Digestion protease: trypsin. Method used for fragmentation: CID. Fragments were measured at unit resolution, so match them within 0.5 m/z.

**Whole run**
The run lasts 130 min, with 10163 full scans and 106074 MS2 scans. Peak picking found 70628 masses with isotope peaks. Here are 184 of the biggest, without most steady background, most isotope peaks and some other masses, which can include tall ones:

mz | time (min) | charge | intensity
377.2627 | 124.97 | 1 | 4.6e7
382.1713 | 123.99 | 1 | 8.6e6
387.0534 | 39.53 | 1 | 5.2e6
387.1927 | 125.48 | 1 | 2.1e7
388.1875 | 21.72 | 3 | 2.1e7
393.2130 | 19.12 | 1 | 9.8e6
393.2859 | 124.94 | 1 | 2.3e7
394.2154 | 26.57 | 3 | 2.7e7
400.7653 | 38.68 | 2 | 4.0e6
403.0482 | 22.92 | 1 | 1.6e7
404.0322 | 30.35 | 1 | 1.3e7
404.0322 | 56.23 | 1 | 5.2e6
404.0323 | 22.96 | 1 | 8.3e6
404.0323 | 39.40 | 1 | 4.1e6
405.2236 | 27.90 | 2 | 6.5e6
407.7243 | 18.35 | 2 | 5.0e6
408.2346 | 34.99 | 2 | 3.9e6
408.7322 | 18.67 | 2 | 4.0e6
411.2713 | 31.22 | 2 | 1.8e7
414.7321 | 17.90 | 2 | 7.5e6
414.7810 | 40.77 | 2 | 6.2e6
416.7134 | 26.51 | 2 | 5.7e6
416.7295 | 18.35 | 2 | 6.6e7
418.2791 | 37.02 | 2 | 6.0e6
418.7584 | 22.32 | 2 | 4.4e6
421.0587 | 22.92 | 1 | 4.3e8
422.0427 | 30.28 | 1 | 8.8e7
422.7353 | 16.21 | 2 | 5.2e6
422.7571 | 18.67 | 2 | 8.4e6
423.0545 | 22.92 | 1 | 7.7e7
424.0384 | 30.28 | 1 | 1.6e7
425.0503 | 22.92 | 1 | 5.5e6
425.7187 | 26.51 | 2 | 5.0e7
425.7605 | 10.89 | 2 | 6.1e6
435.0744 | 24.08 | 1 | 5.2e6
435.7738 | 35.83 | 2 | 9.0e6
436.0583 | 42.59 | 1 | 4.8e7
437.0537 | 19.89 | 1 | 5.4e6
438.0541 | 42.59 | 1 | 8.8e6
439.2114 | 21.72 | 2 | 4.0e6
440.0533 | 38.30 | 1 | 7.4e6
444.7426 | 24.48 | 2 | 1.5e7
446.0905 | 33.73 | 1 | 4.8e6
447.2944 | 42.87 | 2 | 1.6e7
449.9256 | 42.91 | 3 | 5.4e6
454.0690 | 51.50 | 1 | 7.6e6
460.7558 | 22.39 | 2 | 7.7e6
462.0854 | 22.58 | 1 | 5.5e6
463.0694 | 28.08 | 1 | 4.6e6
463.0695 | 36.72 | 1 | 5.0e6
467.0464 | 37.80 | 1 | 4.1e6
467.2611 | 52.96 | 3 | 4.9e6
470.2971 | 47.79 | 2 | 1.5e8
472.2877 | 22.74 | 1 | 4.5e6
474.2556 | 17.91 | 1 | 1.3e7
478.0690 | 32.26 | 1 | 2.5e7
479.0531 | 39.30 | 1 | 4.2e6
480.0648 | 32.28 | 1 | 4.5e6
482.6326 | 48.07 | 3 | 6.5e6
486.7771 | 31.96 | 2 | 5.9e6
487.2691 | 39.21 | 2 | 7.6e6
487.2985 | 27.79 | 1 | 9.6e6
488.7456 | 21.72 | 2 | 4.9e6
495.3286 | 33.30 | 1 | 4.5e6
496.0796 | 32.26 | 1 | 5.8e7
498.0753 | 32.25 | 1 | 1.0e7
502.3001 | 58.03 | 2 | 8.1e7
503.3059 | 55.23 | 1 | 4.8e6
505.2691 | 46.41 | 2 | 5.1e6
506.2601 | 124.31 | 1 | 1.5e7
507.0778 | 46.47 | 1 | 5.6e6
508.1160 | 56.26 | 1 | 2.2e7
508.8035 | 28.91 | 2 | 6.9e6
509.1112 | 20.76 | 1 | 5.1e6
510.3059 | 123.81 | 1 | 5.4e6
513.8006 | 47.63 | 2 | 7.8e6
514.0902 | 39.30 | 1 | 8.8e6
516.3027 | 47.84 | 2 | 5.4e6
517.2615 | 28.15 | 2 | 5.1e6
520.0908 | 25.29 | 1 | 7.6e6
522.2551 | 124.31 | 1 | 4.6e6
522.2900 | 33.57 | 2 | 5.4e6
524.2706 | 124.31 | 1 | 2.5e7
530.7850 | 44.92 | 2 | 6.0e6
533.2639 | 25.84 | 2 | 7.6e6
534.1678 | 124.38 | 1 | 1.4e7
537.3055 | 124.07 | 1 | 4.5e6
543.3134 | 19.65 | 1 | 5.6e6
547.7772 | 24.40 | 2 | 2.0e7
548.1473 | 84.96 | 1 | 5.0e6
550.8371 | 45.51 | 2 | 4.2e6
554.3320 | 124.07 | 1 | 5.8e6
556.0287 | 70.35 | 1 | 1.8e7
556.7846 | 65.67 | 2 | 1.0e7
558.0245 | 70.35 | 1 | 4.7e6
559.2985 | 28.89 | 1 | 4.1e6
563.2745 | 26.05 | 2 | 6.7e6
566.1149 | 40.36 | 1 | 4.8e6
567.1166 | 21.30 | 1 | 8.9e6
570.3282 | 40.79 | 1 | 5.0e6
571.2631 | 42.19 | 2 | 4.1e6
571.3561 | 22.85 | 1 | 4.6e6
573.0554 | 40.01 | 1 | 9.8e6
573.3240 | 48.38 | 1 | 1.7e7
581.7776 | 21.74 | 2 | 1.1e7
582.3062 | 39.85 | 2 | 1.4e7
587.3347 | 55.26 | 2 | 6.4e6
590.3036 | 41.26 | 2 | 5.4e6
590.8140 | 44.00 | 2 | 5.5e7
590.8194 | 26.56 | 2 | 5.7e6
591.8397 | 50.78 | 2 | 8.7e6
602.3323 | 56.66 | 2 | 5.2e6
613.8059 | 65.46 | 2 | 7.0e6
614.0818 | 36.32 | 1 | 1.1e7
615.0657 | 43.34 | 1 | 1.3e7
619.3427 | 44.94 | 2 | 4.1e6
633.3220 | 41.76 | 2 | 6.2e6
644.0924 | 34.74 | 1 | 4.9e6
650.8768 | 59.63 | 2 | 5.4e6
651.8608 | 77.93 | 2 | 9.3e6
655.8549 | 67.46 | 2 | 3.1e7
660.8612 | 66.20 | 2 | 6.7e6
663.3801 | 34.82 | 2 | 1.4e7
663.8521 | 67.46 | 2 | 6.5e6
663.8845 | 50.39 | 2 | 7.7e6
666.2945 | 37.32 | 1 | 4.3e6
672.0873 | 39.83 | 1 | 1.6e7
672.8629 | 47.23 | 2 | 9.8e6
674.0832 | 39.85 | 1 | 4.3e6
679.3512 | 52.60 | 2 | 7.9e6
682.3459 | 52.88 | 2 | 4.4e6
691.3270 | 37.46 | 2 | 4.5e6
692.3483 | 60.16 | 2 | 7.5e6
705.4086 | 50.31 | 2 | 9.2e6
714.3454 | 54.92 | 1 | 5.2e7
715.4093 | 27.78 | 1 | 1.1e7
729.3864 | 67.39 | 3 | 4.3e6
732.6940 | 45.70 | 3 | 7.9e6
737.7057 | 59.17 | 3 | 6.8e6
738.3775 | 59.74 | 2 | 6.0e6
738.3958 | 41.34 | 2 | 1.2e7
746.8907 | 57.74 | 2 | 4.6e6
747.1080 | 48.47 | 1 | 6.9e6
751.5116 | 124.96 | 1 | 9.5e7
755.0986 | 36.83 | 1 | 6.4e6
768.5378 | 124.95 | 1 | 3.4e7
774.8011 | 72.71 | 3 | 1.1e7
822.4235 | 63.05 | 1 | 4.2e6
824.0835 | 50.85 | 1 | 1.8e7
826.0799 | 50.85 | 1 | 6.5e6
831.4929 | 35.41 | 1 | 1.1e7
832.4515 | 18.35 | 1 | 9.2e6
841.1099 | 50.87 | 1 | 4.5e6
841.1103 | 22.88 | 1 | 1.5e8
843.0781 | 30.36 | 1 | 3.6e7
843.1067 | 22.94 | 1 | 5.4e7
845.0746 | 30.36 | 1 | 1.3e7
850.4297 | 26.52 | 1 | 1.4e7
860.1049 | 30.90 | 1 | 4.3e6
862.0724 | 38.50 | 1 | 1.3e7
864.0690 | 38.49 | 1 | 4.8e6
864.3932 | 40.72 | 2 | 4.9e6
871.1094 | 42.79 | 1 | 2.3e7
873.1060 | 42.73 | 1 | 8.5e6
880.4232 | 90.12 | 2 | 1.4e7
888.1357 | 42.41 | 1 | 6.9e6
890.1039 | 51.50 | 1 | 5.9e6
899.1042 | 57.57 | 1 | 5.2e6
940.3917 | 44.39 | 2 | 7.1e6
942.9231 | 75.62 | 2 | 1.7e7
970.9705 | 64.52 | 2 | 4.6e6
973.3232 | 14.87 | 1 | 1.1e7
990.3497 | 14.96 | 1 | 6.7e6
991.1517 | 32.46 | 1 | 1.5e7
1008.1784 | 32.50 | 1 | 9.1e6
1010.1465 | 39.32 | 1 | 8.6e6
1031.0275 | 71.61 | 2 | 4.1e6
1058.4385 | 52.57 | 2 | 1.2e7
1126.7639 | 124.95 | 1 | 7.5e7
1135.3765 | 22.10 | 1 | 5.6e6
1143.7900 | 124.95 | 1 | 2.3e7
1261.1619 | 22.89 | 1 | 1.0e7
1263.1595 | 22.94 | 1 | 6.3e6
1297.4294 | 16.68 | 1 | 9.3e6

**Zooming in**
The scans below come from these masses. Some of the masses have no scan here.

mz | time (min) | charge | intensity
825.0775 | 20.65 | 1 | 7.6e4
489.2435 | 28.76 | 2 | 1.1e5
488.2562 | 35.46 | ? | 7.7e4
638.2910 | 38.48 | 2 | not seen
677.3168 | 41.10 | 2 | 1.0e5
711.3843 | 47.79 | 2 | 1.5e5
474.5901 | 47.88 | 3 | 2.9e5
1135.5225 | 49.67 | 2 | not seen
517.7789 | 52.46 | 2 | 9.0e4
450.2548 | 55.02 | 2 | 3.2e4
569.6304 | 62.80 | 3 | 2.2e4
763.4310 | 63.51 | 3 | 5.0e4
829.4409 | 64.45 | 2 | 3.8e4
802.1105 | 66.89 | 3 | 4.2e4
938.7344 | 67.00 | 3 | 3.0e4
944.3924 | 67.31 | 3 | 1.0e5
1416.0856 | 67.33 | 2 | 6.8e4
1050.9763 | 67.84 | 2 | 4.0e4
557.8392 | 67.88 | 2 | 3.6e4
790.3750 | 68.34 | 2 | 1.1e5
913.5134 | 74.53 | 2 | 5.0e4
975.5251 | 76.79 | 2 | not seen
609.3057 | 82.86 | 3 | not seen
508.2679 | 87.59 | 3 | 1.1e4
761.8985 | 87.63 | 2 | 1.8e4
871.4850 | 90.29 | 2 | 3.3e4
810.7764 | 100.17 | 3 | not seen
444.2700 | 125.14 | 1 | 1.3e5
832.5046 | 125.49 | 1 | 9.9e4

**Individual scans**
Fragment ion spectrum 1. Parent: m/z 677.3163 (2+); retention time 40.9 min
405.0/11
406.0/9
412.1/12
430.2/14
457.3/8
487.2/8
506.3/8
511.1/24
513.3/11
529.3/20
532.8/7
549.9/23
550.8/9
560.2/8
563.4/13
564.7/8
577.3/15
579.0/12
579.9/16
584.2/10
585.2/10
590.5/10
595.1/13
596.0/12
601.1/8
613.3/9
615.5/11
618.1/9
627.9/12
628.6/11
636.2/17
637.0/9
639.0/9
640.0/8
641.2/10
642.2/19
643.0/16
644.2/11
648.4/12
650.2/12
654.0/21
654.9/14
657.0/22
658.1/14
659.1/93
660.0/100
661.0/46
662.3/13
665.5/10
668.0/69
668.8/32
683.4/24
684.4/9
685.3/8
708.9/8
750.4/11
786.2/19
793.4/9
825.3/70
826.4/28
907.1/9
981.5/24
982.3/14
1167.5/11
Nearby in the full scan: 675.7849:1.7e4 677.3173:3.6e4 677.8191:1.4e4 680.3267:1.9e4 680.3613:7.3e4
Best match: SVDAGVYDDVASR
Chance of being right: 65%
Other contenders: none in contention
Annotation: 430.2 b5 | 529.3 b6 | 662.3 y6 | 668.0 p-H2O++ | 825.3 y7 | 826.4 y7 iso1 | 981.5 y9 | 982.3 y9 iso1 | 1167.5 y11

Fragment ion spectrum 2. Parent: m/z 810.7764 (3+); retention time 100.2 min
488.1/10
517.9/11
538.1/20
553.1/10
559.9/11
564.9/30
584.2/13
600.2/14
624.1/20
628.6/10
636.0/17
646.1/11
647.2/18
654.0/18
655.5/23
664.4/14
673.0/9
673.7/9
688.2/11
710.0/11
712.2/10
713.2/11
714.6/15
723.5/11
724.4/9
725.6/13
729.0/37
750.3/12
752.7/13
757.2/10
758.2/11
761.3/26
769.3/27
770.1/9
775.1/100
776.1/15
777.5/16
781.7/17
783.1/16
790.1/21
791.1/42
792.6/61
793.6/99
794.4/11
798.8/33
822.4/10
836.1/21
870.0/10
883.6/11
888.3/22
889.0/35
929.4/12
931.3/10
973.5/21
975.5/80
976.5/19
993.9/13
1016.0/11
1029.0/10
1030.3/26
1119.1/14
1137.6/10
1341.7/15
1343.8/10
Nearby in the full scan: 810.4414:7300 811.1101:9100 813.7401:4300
Best match: AADIIAVSTSLLDALPTITSATER as its M+1 isotope
Chance of being right: 90%
Other contenders: none in contention
Annotation: 636.0 b13++ | 664.4 y6 | 723.5 b8-H2O | 777.5 y7 | 883.6 b18++ | 888.3 y17++ | 973.5 y19++ | 975.5 y9 | 976.5 y9 iso1 | 1030.3 y20++ | 1341.7 b14

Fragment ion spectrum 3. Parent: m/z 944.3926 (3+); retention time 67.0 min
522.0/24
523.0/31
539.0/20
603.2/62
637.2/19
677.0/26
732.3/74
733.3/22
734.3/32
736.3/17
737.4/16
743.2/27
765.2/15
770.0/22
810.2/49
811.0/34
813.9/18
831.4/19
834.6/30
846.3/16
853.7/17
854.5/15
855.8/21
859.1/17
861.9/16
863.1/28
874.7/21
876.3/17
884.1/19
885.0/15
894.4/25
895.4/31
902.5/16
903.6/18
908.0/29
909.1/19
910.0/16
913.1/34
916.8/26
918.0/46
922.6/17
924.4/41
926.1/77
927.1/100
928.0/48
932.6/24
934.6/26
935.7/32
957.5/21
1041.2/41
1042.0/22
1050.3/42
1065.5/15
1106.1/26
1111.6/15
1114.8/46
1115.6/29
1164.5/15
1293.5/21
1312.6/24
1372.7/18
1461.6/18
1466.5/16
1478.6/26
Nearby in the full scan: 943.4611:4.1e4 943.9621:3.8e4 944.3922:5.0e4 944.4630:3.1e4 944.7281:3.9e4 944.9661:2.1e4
Best match: DLDEEYEGNVEATGEDFSVEPSDER
Chance of being right: 90%
Other contenders: none in contention
Annotation: 603.2 y5 | 732.3 y6 | 734.3 y13++ | 765.2 b6 | 770.0 y14++ | 831.4 y7 | 834.6 y15++ | 876.3 b7-H2O | 884.1 y16++ or b16++ | 894.4 b7 | 957.5 b17++ | 1050.3 b19++ | 1065.5 y9 | 1114.8 b20++ | 1164.5 b10 | 1293.5 b11

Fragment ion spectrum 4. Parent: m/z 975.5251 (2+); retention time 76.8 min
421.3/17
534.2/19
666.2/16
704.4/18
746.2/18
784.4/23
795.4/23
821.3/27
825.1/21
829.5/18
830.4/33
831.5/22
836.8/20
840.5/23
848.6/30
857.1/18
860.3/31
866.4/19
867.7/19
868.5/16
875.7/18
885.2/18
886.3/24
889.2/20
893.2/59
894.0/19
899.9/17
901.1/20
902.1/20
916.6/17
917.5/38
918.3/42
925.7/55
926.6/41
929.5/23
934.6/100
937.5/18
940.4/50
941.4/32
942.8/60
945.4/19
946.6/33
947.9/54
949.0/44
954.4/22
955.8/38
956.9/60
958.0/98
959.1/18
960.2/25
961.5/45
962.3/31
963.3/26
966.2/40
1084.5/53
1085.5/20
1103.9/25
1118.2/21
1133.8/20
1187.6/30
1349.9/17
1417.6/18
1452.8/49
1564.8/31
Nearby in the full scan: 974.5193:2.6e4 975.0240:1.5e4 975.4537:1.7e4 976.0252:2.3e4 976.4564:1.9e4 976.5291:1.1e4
Best match: NPAASGPASLLPAVVAFPDR
Chance of being right: 90%
Other contenders: none in contention
Annotation: 534.2 y4 | 666.2 b8 | 704.4 y6 | 866.4 b10 | 961.5 b11-H2O | 962.3 b11-H2O iso1 | 966.2 p-H2O++ | 1084.5 y10 | 1085.5 y10 iso1 | 1452.8 y14

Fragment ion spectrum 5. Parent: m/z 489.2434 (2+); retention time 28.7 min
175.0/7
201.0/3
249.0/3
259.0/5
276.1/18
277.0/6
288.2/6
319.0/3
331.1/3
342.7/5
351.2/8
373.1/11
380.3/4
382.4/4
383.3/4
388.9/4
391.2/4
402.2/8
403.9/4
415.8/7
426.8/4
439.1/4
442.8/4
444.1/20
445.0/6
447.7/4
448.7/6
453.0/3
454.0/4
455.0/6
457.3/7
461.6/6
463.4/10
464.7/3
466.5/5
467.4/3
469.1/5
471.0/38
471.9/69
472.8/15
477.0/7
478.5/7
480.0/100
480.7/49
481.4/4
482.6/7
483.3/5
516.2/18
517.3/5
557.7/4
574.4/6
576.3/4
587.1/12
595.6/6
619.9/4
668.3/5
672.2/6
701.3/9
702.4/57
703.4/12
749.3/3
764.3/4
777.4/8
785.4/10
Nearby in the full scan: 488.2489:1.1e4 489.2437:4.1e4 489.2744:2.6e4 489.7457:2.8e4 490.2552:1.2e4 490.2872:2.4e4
Best match: EFNANNIR
Chance of being right: 85%
Other contenders: none in contention
Annotation: 175.0 y1 | 249.0 a2 | 288.2 y2 | 373.1 b3-H2O | 391.2 b3 | 402.2 y3 | 444.1 b4-H2O | 445.0 b4-H2O iso1 | 480.0 p-H2O++ | 516.2 y4 | 517.3 y4 iso1 | 576.3 b5 | 587.1 y5 | 672.2 b6-H2O | 701.3 y6 | 785.4 b7-H2O

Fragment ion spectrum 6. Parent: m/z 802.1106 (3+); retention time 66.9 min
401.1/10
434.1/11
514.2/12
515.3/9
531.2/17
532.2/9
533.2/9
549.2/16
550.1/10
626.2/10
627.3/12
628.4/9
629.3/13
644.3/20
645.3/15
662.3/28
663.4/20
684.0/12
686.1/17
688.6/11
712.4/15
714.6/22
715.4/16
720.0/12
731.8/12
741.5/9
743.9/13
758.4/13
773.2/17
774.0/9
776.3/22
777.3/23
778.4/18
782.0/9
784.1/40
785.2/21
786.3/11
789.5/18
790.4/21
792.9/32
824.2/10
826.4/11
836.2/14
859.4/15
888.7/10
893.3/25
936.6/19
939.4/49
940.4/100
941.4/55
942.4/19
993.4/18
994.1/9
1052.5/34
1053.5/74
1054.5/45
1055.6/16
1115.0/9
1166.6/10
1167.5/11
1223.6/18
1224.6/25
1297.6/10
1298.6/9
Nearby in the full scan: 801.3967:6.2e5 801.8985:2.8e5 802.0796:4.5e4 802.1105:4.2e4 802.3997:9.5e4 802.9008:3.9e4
Best match: LRQEILAVLGPNAAVTEPDLER
Chance of being right: 90%
Other contenders: none in contention
Annotation: 514.2 y4-H2O | 629.3 y5 | 688.6 b13++ | 741.5 y14++ | 758.4 y6 | 824.2 b16++ | 826.4 y16++ | 859.4 y7 | 888.7 b17++ | 939.4 y18++ | 940.4 y8-H2O | 941.4 y8-H2O iso1

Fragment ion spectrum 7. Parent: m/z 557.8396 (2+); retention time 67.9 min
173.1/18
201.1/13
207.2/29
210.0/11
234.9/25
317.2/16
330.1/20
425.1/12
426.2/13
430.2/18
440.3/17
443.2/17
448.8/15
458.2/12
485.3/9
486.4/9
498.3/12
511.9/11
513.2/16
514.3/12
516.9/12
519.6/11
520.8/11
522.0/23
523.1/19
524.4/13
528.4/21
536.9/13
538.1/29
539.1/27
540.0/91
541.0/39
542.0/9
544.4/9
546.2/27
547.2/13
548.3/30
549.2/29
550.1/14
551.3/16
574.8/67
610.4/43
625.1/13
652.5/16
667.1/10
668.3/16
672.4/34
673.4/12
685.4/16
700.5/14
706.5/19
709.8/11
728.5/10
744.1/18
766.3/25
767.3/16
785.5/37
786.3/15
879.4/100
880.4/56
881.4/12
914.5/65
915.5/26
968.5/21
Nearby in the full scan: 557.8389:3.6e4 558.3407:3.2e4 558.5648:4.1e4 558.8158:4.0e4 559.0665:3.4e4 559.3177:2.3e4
Best match: SLELIELGLK
Chance of being right: 99%
Other contenders: none in contention
Annotation: 173.1 a2 | 201.1 b2 | 317.2 y3 | 330.1 b3 | 425.1 b4-H2O | 430.2 y4 | 443.2 b4 | 672.4 y6 | 673.4 y6 iso1 | 685.4 b6 | 785.5 y7 | 786.3 y7 iso1 | 914.5 y8 | 915.5 y8 iso1 | 968.5 b9

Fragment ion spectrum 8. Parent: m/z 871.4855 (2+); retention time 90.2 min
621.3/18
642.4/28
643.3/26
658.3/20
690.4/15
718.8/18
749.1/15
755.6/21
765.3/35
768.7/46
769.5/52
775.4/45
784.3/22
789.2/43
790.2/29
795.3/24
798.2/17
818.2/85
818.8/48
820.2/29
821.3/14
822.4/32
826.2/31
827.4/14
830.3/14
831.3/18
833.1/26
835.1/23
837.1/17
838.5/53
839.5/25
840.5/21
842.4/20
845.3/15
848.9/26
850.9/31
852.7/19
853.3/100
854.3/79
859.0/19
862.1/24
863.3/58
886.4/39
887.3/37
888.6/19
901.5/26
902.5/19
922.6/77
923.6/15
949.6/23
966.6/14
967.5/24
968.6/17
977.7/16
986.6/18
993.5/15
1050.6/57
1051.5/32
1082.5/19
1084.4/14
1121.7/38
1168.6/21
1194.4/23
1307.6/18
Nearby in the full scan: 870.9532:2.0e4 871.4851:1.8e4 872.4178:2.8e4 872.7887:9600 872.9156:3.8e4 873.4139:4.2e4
Best match: VAYSSLAGAFGGLILFR
Chance of being right: 99%
Other contenders: none in contention
Annotation: 621.3 b6 | 775.4 y7 | 822.4 y16++ | 922.6 y8 | 923.6 y8 iso1 | 967.5 b10 | 968.6 b10 iso1 | 993.5 y9 | 1050.6 y10 | 1051.5 y10 iso1 | 1121.7 y11 | 1307.6 b14

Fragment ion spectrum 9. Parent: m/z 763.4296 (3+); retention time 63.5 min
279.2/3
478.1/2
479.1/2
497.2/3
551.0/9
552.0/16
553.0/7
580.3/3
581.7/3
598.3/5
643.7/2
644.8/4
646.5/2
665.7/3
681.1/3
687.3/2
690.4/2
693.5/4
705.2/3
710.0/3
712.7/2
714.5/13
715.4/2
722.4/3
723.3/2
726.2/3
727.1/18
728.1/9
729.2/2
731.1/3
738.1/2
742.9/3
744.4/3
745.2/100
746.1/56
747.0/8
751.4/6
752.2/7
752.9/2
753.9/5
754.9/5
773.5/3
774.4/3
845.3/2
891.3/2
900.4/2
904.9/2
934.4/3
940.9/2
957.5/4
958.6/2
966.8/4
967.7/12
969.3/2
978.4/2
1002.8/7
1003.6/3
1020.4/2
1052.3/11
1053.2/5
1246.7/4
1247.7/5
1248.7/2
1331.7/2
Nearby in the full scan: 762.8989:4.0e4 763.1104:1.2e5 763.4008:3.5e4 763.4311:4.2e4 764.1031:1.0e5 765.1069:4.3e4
Best match: ALVAPASLIAHNAGVEGEVIVEK as its M+1 isotope
Chance of being right: 80%
Other contenders: none in contention
Annotation: 693.5 b15++ | 773.5 y7 | 900.4 b19++ | 1002.8 y20++ | 1052.3 y21++

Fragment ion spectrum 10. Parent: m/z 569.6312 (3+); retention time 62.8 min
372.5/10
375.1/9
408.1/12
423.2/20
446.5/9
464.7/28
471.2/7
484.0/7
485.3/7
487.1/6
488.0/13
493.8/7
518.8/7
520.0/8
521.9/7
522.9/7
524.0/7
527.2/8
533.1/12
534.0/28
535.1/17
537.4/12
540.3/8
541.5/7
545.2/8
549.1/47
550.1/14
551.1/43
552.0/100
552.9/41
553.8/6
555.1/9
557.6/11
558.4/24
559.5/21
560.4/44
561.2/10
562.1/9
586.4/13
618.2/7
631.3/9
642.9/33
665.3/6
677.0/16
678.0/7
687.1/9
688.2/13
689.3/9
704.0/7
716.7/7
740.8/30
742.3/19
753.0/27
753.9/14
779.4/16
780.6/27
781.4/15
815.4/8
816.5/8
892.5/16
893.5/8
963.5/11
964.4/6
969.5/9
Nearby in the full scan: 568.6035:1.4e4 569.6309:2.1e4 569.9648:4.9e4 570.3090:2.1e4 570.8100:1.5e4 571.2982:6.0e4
Best match: KAN[Deamidated]GQMLAINEIFEK
Chance of being right: 80%
Other contenders: KANGQ[Deamidated]MLAINEIFEK (confidence 5%)
Same sequence; the site is what is uncertain.
Annotation for the leading candidate: 408.1 b8++ | 423.2 y3 | 464.7 b9++ | 521.9 b10++ | 586.4 b11++ | 631.3 b6 | 642.9 b12++ | 665.3 y5 | 779.4 y6 | 815.4 b8 | 892.5 y7 | 893.5 y7 iso1 | 963.5 y8 | 964.4 y8 iso1

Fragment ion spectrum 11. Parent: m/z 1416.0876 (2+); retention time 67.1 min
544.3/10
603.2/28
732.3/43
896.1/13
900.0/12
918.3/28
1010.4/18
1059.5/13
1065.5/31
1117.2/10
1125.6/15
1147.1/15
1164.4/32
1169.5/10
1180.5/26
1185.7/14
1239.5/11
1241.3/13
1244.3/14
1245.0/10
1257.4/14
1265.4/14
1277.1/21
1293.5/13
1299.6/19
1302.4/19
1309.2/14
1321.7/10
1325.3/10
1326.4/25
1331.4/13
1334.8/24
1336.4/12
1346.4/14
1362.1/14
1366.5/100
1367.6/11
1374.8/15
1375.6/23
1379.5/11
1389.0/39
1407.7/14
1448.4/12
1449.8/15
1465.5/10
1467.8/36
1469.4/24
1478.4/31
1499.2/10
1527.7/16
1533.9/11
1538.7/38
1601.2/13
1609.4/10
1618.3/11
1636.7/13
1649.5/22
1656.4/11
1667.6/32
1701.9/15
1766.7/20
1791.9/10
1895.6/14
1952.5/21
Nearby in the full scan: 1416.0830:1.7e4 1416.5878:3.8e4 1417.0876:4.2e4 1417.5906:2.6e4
Same neutral mass as scan 3, at another charge and at about the same time. Recurring here: that scan's b10, b11, y5 and y6.
Best match: DLDEEYEGNVEATGEDFSVEPSDER
Chance of being right: 99%
Other contenders: none in contention
Annotation: 603.2 y5 | 732.3 y6 | 918.3 y8 | 1065.5 y9 or b9 | 1164.4 b10 | 1180.5 y10 | 1265.4 a11 | 1293.5 b11 | 1346.4 b12-H2O | 1366.5 y12 | 1367.6 y12 iso1 | 1448.4 b13-NH3 | 1465.5 b13 | 1467.8 y13 | 1538.7 y14 | 1667.6 y15 | 1766.7 y16 or b16 | 1895.6 b17-H2O

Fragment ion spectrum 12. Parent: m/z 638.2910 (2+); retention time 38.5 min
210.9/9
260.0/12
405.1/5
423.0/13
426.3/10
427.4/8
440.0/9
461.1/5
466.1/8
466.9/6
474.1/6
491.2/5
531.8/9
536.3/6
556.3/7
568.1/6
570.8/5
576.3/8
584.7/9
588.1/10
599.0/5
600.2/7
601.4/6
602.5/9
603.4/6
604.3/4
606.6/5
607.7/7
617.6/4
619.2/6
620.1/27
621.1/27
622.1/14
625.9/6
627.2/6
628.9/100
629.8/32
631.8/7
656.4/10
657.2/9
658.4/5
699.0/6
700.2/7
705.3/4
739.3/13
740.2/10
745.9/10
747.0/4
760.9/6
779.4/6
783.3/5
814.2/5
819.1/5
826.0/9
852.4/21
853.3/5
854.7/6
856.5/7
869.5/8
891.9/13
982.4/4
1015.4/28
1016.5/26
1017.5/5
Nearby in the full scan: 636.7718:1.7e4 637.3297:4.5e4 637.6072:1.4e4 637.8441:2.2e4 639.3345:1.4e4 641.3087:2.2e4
Best match: MQYLYDEQGK as its M+1 isotope
Chance of being right: 99%
Other contenders: none in contention
Annotation: 260.0 b2 | 405.1 b3-H2O | 423.0 b3 | 461.1 y4 | 536.3 b4 | 576.3 y5 | 628.9 p-H2O++ | 739.3 y6 | 814.2 b6 | 852.4 y7 | 853.3 y7 iso1 | 1015.4 y8

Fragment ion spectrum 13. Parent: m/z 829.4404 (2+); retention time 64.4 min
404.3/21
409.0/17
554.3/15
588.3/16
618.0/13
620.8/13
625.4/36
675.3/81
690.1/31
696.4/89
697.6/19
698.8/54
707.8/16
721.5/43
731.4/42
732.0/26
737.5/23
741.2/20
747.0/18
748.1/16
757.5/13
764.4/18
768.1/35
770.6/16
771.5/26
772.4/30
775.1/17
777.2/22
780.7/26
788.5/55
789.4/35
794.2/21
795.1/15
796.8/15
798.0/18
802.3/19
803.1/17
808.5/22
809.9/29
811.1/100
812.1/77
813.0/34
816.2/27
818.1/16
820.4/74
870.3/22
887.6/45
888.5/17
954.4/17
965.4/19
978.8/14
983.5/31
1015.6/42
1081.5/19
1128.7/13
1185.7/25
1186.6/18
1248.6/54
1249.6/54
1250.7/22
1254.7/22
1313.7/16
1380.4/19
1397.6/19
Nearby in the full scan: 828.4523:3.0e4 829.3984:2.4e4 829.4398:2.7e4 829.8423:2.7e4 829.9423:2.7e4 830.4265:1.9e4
Best match: SEQQGLQVLSALDAAK
Chance of being right: 99%
Other contenders: none in contention
Annotation: 404.3 y4 | 588.3 y6 | 625.4 b6-H2O | 675.3 y7 | 721.5 y14++ | 770.6 y8-H2O | 771.5 b7 | 788.5 y8 | 789.4 y8 iso1 | 820.4 p-H2O++ | 870.3 b8 | 887.6 y9 | 888.5 y9 iso1 | 965.4 b9-H2O | 983.5 b9 | 1015.6 y10 | 1128.7 y11 | 1185.7 y12 | 1186.6 y12 iso1 | 1254.7 b12 | 1313.7 y13

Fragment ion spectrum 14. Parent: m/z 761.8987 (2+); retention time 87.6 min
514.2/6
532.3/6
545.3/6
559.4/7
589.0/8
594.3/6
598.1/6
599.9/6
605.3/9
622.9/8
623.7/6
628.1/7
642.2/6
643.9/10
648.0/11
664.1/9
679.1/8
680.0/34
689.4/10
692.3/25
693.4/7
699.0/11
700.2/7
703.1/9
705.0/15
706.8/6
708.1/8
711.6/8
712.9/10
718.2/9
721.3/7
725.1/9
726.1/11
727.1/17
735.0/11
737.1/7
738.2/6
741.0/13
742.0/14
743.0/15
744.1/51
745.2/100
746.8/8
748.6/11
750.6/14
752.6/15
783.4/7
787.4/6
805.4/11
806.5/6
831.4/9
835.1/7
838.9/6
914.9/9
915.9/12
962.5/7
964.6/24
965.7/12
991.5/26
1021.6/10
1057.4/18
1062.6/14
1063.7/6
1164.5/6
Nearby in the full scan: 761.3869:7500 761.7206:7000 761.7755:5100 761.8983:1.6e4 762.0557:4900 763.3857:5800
Best match: ELAFAGELFDALAR
Chance of being right: 99%
Other contenders: none in contention
Annotation: 514.2 b5-H2O | 532.3 b5 | 545.3 y5 | 605.3 y11++ | 692.3 y6 | 693.4 y6 iso1 | 718.2 b7 | 787.4 y7-H2O | 805.4 y7 | 806.5 y7 iso1 | 831.4 b8 | 991.5 y9 | 1062.6 y10 | 1063.7 y10 iso1 | 1164.5 b11

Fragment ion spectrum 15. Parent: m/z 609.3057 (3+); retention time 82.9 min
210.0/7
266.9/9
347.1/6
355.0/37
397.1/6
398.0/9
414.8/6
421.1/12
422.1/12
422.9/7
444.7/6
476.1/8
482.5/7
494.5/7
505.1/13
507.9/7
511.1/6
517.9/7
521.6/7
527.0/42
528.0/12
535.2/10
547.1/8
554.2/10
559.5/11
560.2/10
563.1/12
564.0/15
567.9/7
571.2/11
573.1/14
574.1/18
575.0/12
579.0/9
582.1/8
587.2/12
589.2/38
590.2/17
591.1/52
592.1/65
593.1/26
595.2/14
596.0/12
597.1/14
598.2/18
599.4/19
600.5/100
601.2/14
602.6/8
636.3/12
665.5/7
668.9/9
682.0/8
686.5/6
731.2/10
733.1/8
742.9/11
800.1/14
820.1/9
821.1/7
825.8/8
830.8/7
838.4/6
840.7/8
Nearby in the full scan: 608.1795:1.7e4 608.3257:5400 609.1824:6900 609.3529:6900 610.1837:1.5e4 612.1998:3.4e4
Best match: NALNVEQAFMAMSASIK as its M+1 isotope
Chance of being right: 65%
Other contenders: none in contention
Annotation: 347.1 y3 | 595.2 b11++ | 636.3 y6 | 838.4 y8

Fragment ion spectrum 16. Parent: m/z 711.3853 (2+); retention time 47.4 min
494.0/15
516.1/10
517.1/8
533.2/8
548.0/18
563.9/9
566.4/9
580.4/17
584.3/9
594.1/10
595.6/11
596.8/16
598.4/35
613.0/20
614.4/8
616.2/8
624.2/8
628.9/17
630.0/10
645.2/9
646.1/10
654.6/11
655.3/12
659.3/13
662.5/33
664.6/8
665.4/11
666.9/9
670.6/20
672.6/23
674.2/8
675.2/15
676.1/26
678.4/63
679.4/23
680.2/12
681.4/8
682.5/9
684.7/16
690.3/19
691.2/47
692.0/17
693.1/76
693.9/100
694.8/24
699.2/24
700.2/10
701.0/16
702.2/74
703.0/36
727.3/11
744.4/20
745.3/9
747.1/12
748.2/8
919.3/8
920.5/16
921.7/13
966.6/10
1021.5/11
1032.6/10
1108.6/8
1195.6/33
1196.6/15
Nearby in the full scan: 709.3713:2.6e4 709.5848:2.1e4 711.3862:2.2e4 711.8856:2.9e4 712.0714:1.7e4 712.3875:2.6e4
Best match: LLSSTNQPSFLSK
Chance of being right: 99%
Other contenders: none in contention
Annotation: 598.4 y11++ or b6-H2O | 616.2 b6 | 678.4 y6 | 679.4 y6 iso1 | 702.2 p-H2O++ | 727.3 b7-NH3 | 744.4 b7 | 745.3 b7 iso1 | 920.5 y8 | 1021.5 y9 | 1108.6 y10 | 1195.6 y11 | 1196.6 y11 iso1

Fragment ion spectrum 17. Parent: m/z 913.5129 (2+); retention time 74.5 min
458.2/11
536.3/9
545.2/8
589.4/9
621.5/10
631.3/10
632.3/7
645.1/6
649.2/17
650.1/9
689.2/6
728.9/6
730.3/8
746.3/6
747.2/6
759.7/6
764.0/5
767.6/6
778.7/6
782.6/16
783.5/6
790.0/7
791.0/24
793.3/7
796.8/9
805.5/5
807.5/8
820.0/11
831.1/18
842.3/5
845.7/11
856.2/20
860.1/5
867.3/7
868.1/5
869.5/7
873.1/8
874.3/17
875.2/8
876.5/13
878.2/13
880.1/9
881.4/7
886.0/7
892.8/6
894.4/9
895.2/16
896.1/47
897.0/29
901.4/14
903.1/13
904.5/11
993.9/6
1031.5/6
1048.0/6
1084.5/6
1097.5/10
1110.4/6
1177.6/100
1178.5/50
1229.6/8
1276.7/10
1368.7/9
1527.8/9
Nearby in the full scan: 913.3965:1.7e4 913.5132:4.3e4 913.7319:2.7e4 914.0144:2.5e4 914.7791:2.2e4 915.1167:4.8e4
Best match: WLSYVPANIGGPLPITK
Chance of being right: 99%
Other contenders: none in contention
Annotation: 458.2 y4 | 589.4 y12++ | 631.3 b5-H2O | 649.2 b5 | 650.1 b5 iso1 | 746.3 b6 | 764.0 y15++ | 782.6 y8 | 783.5 y8 iso1 | 904.5 p-H2O++ | 1084.5 b10-NH3 | 1177.6 y12 | 1178.5 y12 iso1 | 1276.7 y13 | 1368.7 b13

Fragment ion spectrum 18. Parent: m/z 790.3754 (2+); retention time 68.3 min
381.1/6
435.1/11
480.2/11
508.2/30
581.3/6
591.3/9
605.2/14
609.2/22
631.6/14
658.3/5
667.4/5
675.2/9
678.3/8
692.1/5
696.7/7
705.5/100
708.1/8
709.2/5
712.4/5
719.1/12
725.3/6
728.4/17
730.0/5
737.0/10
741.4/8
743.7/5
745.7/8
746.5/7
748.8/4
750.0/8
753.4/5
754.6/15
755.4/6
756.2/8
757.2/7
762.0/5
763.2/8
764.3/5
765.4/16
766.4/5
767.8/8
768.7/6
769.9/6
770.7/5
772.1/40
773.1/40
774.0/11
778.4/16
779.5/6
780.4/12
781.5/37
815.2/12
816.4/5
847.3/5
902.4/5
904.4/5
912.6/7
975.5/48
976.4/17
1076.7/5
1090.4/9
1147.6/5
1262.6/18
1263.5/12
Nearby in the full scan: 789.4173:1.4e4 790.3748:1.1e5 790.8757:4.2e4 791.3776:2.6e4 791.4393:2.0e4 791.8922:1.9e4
Best match: GIFN[Deamidated]GDPLSC[Carbamidomethyl]ETLR
Chance of being right: 98%
Other contenders: none in contention
Annotation: 605.2 b6 | 678.3 y5 | 705.5 y12++ | 762.0 y13++ | 765.4 y6 | 766.4 y6 iso1 | 781.5 p-H2O++ | 815.2 b8 | 816.4 b8 iso1 | 902.4 b9 | 975.5 y8 | 976.4 y8 iso1 | 1090.4 y9 | 1147.6 y10 | 1262.6 y11 | 1263.5 y11 iso1

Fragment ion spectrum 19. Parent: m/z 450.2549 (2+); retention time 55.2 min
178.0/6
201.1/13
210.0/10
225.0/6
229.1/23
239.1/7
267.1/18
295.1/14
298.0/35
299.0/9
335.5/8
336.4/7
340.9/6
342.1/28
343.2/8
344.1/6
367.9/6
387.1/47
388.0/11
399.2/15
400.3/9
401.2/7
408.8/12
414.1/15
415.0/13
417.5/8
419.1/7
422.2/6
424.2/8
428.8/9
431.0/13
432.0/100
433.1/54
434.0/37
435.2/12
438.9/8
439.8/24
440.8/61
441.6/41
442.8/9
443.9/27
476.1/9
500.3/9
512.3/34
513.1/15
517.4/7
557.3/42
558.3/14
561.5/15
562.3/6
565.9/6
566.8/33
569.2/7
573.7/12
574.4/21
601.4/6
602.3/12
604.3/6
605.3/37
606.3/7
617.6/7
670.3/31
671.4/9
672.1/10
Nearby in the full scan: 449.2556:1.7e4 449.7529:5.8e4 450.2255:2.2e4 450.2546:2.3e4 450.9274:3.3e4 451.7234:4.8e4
Best match: DLLGIPDR as its M+1 isotope
Chance of being right: 95%
Other contenders: none in contention
Annotation: 201.1 a2 | 229.1 b2 | 342.1 b3 | 387.1 y3 | 388.0 y3 iso1 | 399.2 b4 | 440.8 p-H2O++ | 500.3 y4 | 512.3 b5 | 513.1 b5 iso1 | 557.3 y5 | 558.3 y5 iso1 | 670.3 y6 | 671.4 y6 iso1

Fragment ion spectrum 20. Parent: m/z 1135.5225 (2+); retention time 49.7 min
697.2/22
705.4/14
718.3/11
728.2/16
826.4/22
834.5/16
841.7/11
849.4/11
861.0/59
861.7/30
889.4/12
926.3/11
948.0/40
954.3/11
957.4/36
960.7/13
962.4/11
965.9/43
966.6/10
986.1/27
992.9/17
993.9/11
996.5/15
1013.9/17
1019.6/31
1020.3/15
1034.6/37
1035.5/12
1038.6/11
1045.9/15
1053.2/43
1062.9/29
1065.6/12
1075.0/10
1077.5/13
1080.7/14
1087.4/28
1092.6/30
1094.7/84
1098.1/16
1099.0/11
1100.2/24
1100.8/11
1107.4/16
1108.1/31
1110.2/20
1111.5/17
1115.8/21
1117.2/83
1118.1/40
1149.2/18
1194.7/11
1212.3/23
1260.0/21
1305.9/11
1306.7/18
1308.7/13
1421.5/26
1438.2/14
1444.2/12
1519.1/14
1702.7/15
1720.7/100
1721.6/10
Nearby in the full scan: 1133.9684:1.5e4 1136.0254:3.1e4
Best match: EPLPLPSDDGATDQEATSSSPR
Chance of being right: 90%
Other contenders: none in contention
Annotation: 705.4 y7 | 834.5 y8 | 849.4 b8 | 861.0 y17++ | 962.4 y9 | 965.9 y19++ | 1077.5 y10 | 1092.6 b11 | 1306.7 y13 | 1308.7 b13 | 1421.5 y14 | 1702.7 y17-H2O | 1720.7 y17 | 1721.6 y17 iso1

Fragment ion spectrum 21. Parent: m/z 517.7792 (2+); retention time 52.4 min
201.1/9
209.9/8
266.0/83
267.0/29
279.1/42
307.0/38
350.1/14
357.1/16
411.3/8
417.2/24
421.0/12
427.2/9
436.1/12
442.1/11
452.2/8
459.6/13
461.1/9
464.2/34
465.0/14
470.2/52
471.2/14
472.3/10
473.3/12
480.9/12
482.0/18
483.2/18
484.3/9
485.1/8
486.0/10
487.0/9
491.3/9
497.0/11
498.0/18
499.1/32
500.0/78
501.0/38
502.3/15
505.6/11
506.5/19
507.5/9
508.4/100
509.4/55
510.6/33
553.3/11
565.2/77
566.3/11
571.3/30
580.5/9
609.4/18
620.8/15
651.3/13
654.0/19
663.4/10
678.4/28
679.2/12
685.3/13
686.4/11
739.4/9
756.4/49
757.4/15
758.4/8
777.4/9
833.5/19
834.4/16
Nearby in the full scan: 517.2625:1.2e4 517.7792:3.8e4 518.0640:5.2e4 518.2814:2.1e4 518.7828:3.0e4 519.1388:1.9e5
Best match: VSAVLTNAPY
Chance of being right: 99%
Other contenders: none in contention
Annotation: 279.1 y2 | 350.1 y3 | 357.1 b4 | 464.2 y4 | 465.0 y4 iso1 | 470.2 b5 | 471.2 b5 iso1 | 508.4 p-H2O++ | 553.3 b6-H2O | 565.2 y5 | 566.3 y5 iso1 | 571.3 b6 | 678.4 y6 | 679.2 y6 iso1 | 685.3 b7 | 739.4 b8-NH3 | 756.4 b8 | 757.4 b8 iso1 | 777.4 y7

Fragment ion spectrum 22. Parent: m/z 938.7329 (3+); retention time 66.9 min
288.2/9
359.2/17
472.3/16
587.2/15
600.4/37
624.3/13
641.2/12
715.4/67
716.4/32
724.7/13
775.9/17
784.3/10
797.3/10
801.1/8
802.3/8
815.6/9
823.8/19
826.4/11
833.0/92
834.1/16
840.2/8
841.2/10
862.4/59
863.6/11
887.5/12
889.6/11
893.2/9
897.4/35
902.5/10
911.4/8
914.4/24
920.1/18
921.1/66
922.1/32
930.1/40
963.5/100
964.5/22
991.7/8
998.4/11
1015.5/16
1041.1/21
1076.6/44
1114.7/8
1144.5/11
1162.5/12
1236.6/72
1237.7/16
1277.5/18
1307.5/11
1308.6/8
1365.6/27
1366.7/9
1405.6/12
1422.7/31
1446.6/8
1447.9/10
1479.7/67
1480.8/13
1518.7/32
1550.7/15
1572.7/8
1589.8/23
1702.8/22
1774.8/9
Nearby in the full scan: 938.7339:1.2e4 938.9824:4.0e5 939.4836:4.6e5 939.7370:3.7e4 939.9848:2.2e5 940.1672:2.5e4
Best match: DLDQEYEGNVEATGEDFSVEPADER
Chance of being right: 90%
Other contenders: none in contention
Annotation: 472.3 b4 | 587.2 y5 | 815.6 y7 | 893.2 b7 | 902.5 y8 | 1041.1 b19-H2O++ | 1114.7 b20++ | 1446.6 b13-H2O

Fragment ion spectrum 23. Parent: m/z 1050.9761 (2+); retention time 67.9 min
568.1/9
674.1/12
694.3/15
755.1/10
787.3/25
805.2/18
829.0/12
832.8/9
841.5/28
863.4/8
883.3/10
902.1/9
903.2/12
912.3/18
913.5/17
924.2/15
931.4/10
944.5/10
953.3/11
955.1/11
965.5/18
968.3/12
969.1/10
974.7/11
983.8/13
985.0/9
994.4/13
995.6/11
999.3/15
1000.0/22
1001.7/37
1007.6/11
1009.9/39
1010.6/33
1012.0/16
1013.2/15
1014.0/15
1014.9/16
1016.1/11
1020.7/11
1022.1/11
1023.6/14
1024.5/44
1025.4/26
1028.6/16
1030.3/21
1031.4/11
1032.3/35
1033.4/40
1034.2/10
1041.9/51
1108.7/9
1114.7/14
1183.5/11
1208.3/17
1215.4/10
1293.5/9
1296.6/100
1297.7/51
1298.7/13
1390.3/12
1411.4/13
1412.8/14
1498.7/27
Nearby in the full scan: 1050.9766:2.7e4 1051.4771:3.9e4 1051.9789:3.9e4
Best match: QNDSSASDPSAEAFFASTLR
Chance of being right: 90%
Other contenders: none in contention
Annotation: 694.3 y6 | 787.3 b8-H2O | 805.2 b8 | 829.0 y16++ | 841.5 y7 | 912.3 y8 | 1024.5 y9-NH3 | 1025.4 y9-NH3 iso1 | 1041.9 p-H2O++ | 1296.6 y12 | 1297.7 y12 iso1 | 1498.7 y14

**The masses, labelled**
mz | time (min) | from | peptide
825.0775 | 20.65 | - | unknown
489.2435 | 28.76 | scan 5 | EFNANNIR
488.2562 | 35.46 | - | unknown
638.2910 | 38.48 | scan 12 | MQYLYDEQGK as its M+1 isotope
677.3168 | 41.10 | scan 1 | SVDAGVYDDVASR (uncertain)
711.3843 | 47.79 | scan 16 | LLSSTNQPSFLSK
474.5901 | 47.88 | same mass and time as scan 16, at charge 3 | LLSSTNQPSFLSK
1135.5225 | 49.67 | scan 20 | EPLPLPSDDGATDQEATSSSPR
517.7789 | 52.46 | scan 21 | VSAVLTNAPY
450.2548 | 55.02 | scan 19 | DLLGIPDR as its M+1 isotope
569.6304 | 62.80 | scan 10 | KAN[Deamidated]GQMLAINEIFEK (site uncertain)
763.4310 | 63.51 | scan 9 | ALVAPASLIAHNAGVEGEVIVEK as its M+1 isotope (uncertain)
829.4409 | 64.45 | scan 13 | SEQQGLQVLSALDAAK
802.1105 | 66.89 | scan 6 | LRQEILAVLGPNAAVTEPDLER
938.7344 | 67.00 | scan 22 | DLDQEYEGNVEATGEDFSVEPADER
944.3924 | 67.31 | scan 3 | DLDEEYEGNVEATGEDFSVEPSDER
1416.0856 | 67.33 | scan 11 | DLDEEYEGNVEATGEDFSVEPSDER
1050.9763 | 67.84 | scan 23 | QNDSSASDPSAEAFFASTLR
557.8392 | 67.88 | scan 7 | SLELIELGLK
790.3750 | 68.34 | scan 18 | GIFN[Deamidated]GDPLSC[Carbamidomethyl]ETLR
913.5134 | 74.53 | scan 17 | WLSYVPANIGGPLPITK
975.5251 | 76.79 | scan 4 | NPAASGPASLLPAVVAFPDR
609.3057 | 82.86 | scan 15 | NALNVEQAFMAMSASIK as its M+1 isotope (uncertain)
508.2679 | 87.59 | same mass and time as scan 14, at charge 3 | ELAFAGELFDALAR
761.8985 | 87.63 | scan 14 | ELAFAGELFDALAR
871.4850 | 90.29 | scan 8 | VAYSSLAGAFGGLILFR
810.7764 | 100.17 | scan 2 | AADIIAVSTSLLDALPTITSATER as its M+1 isotope
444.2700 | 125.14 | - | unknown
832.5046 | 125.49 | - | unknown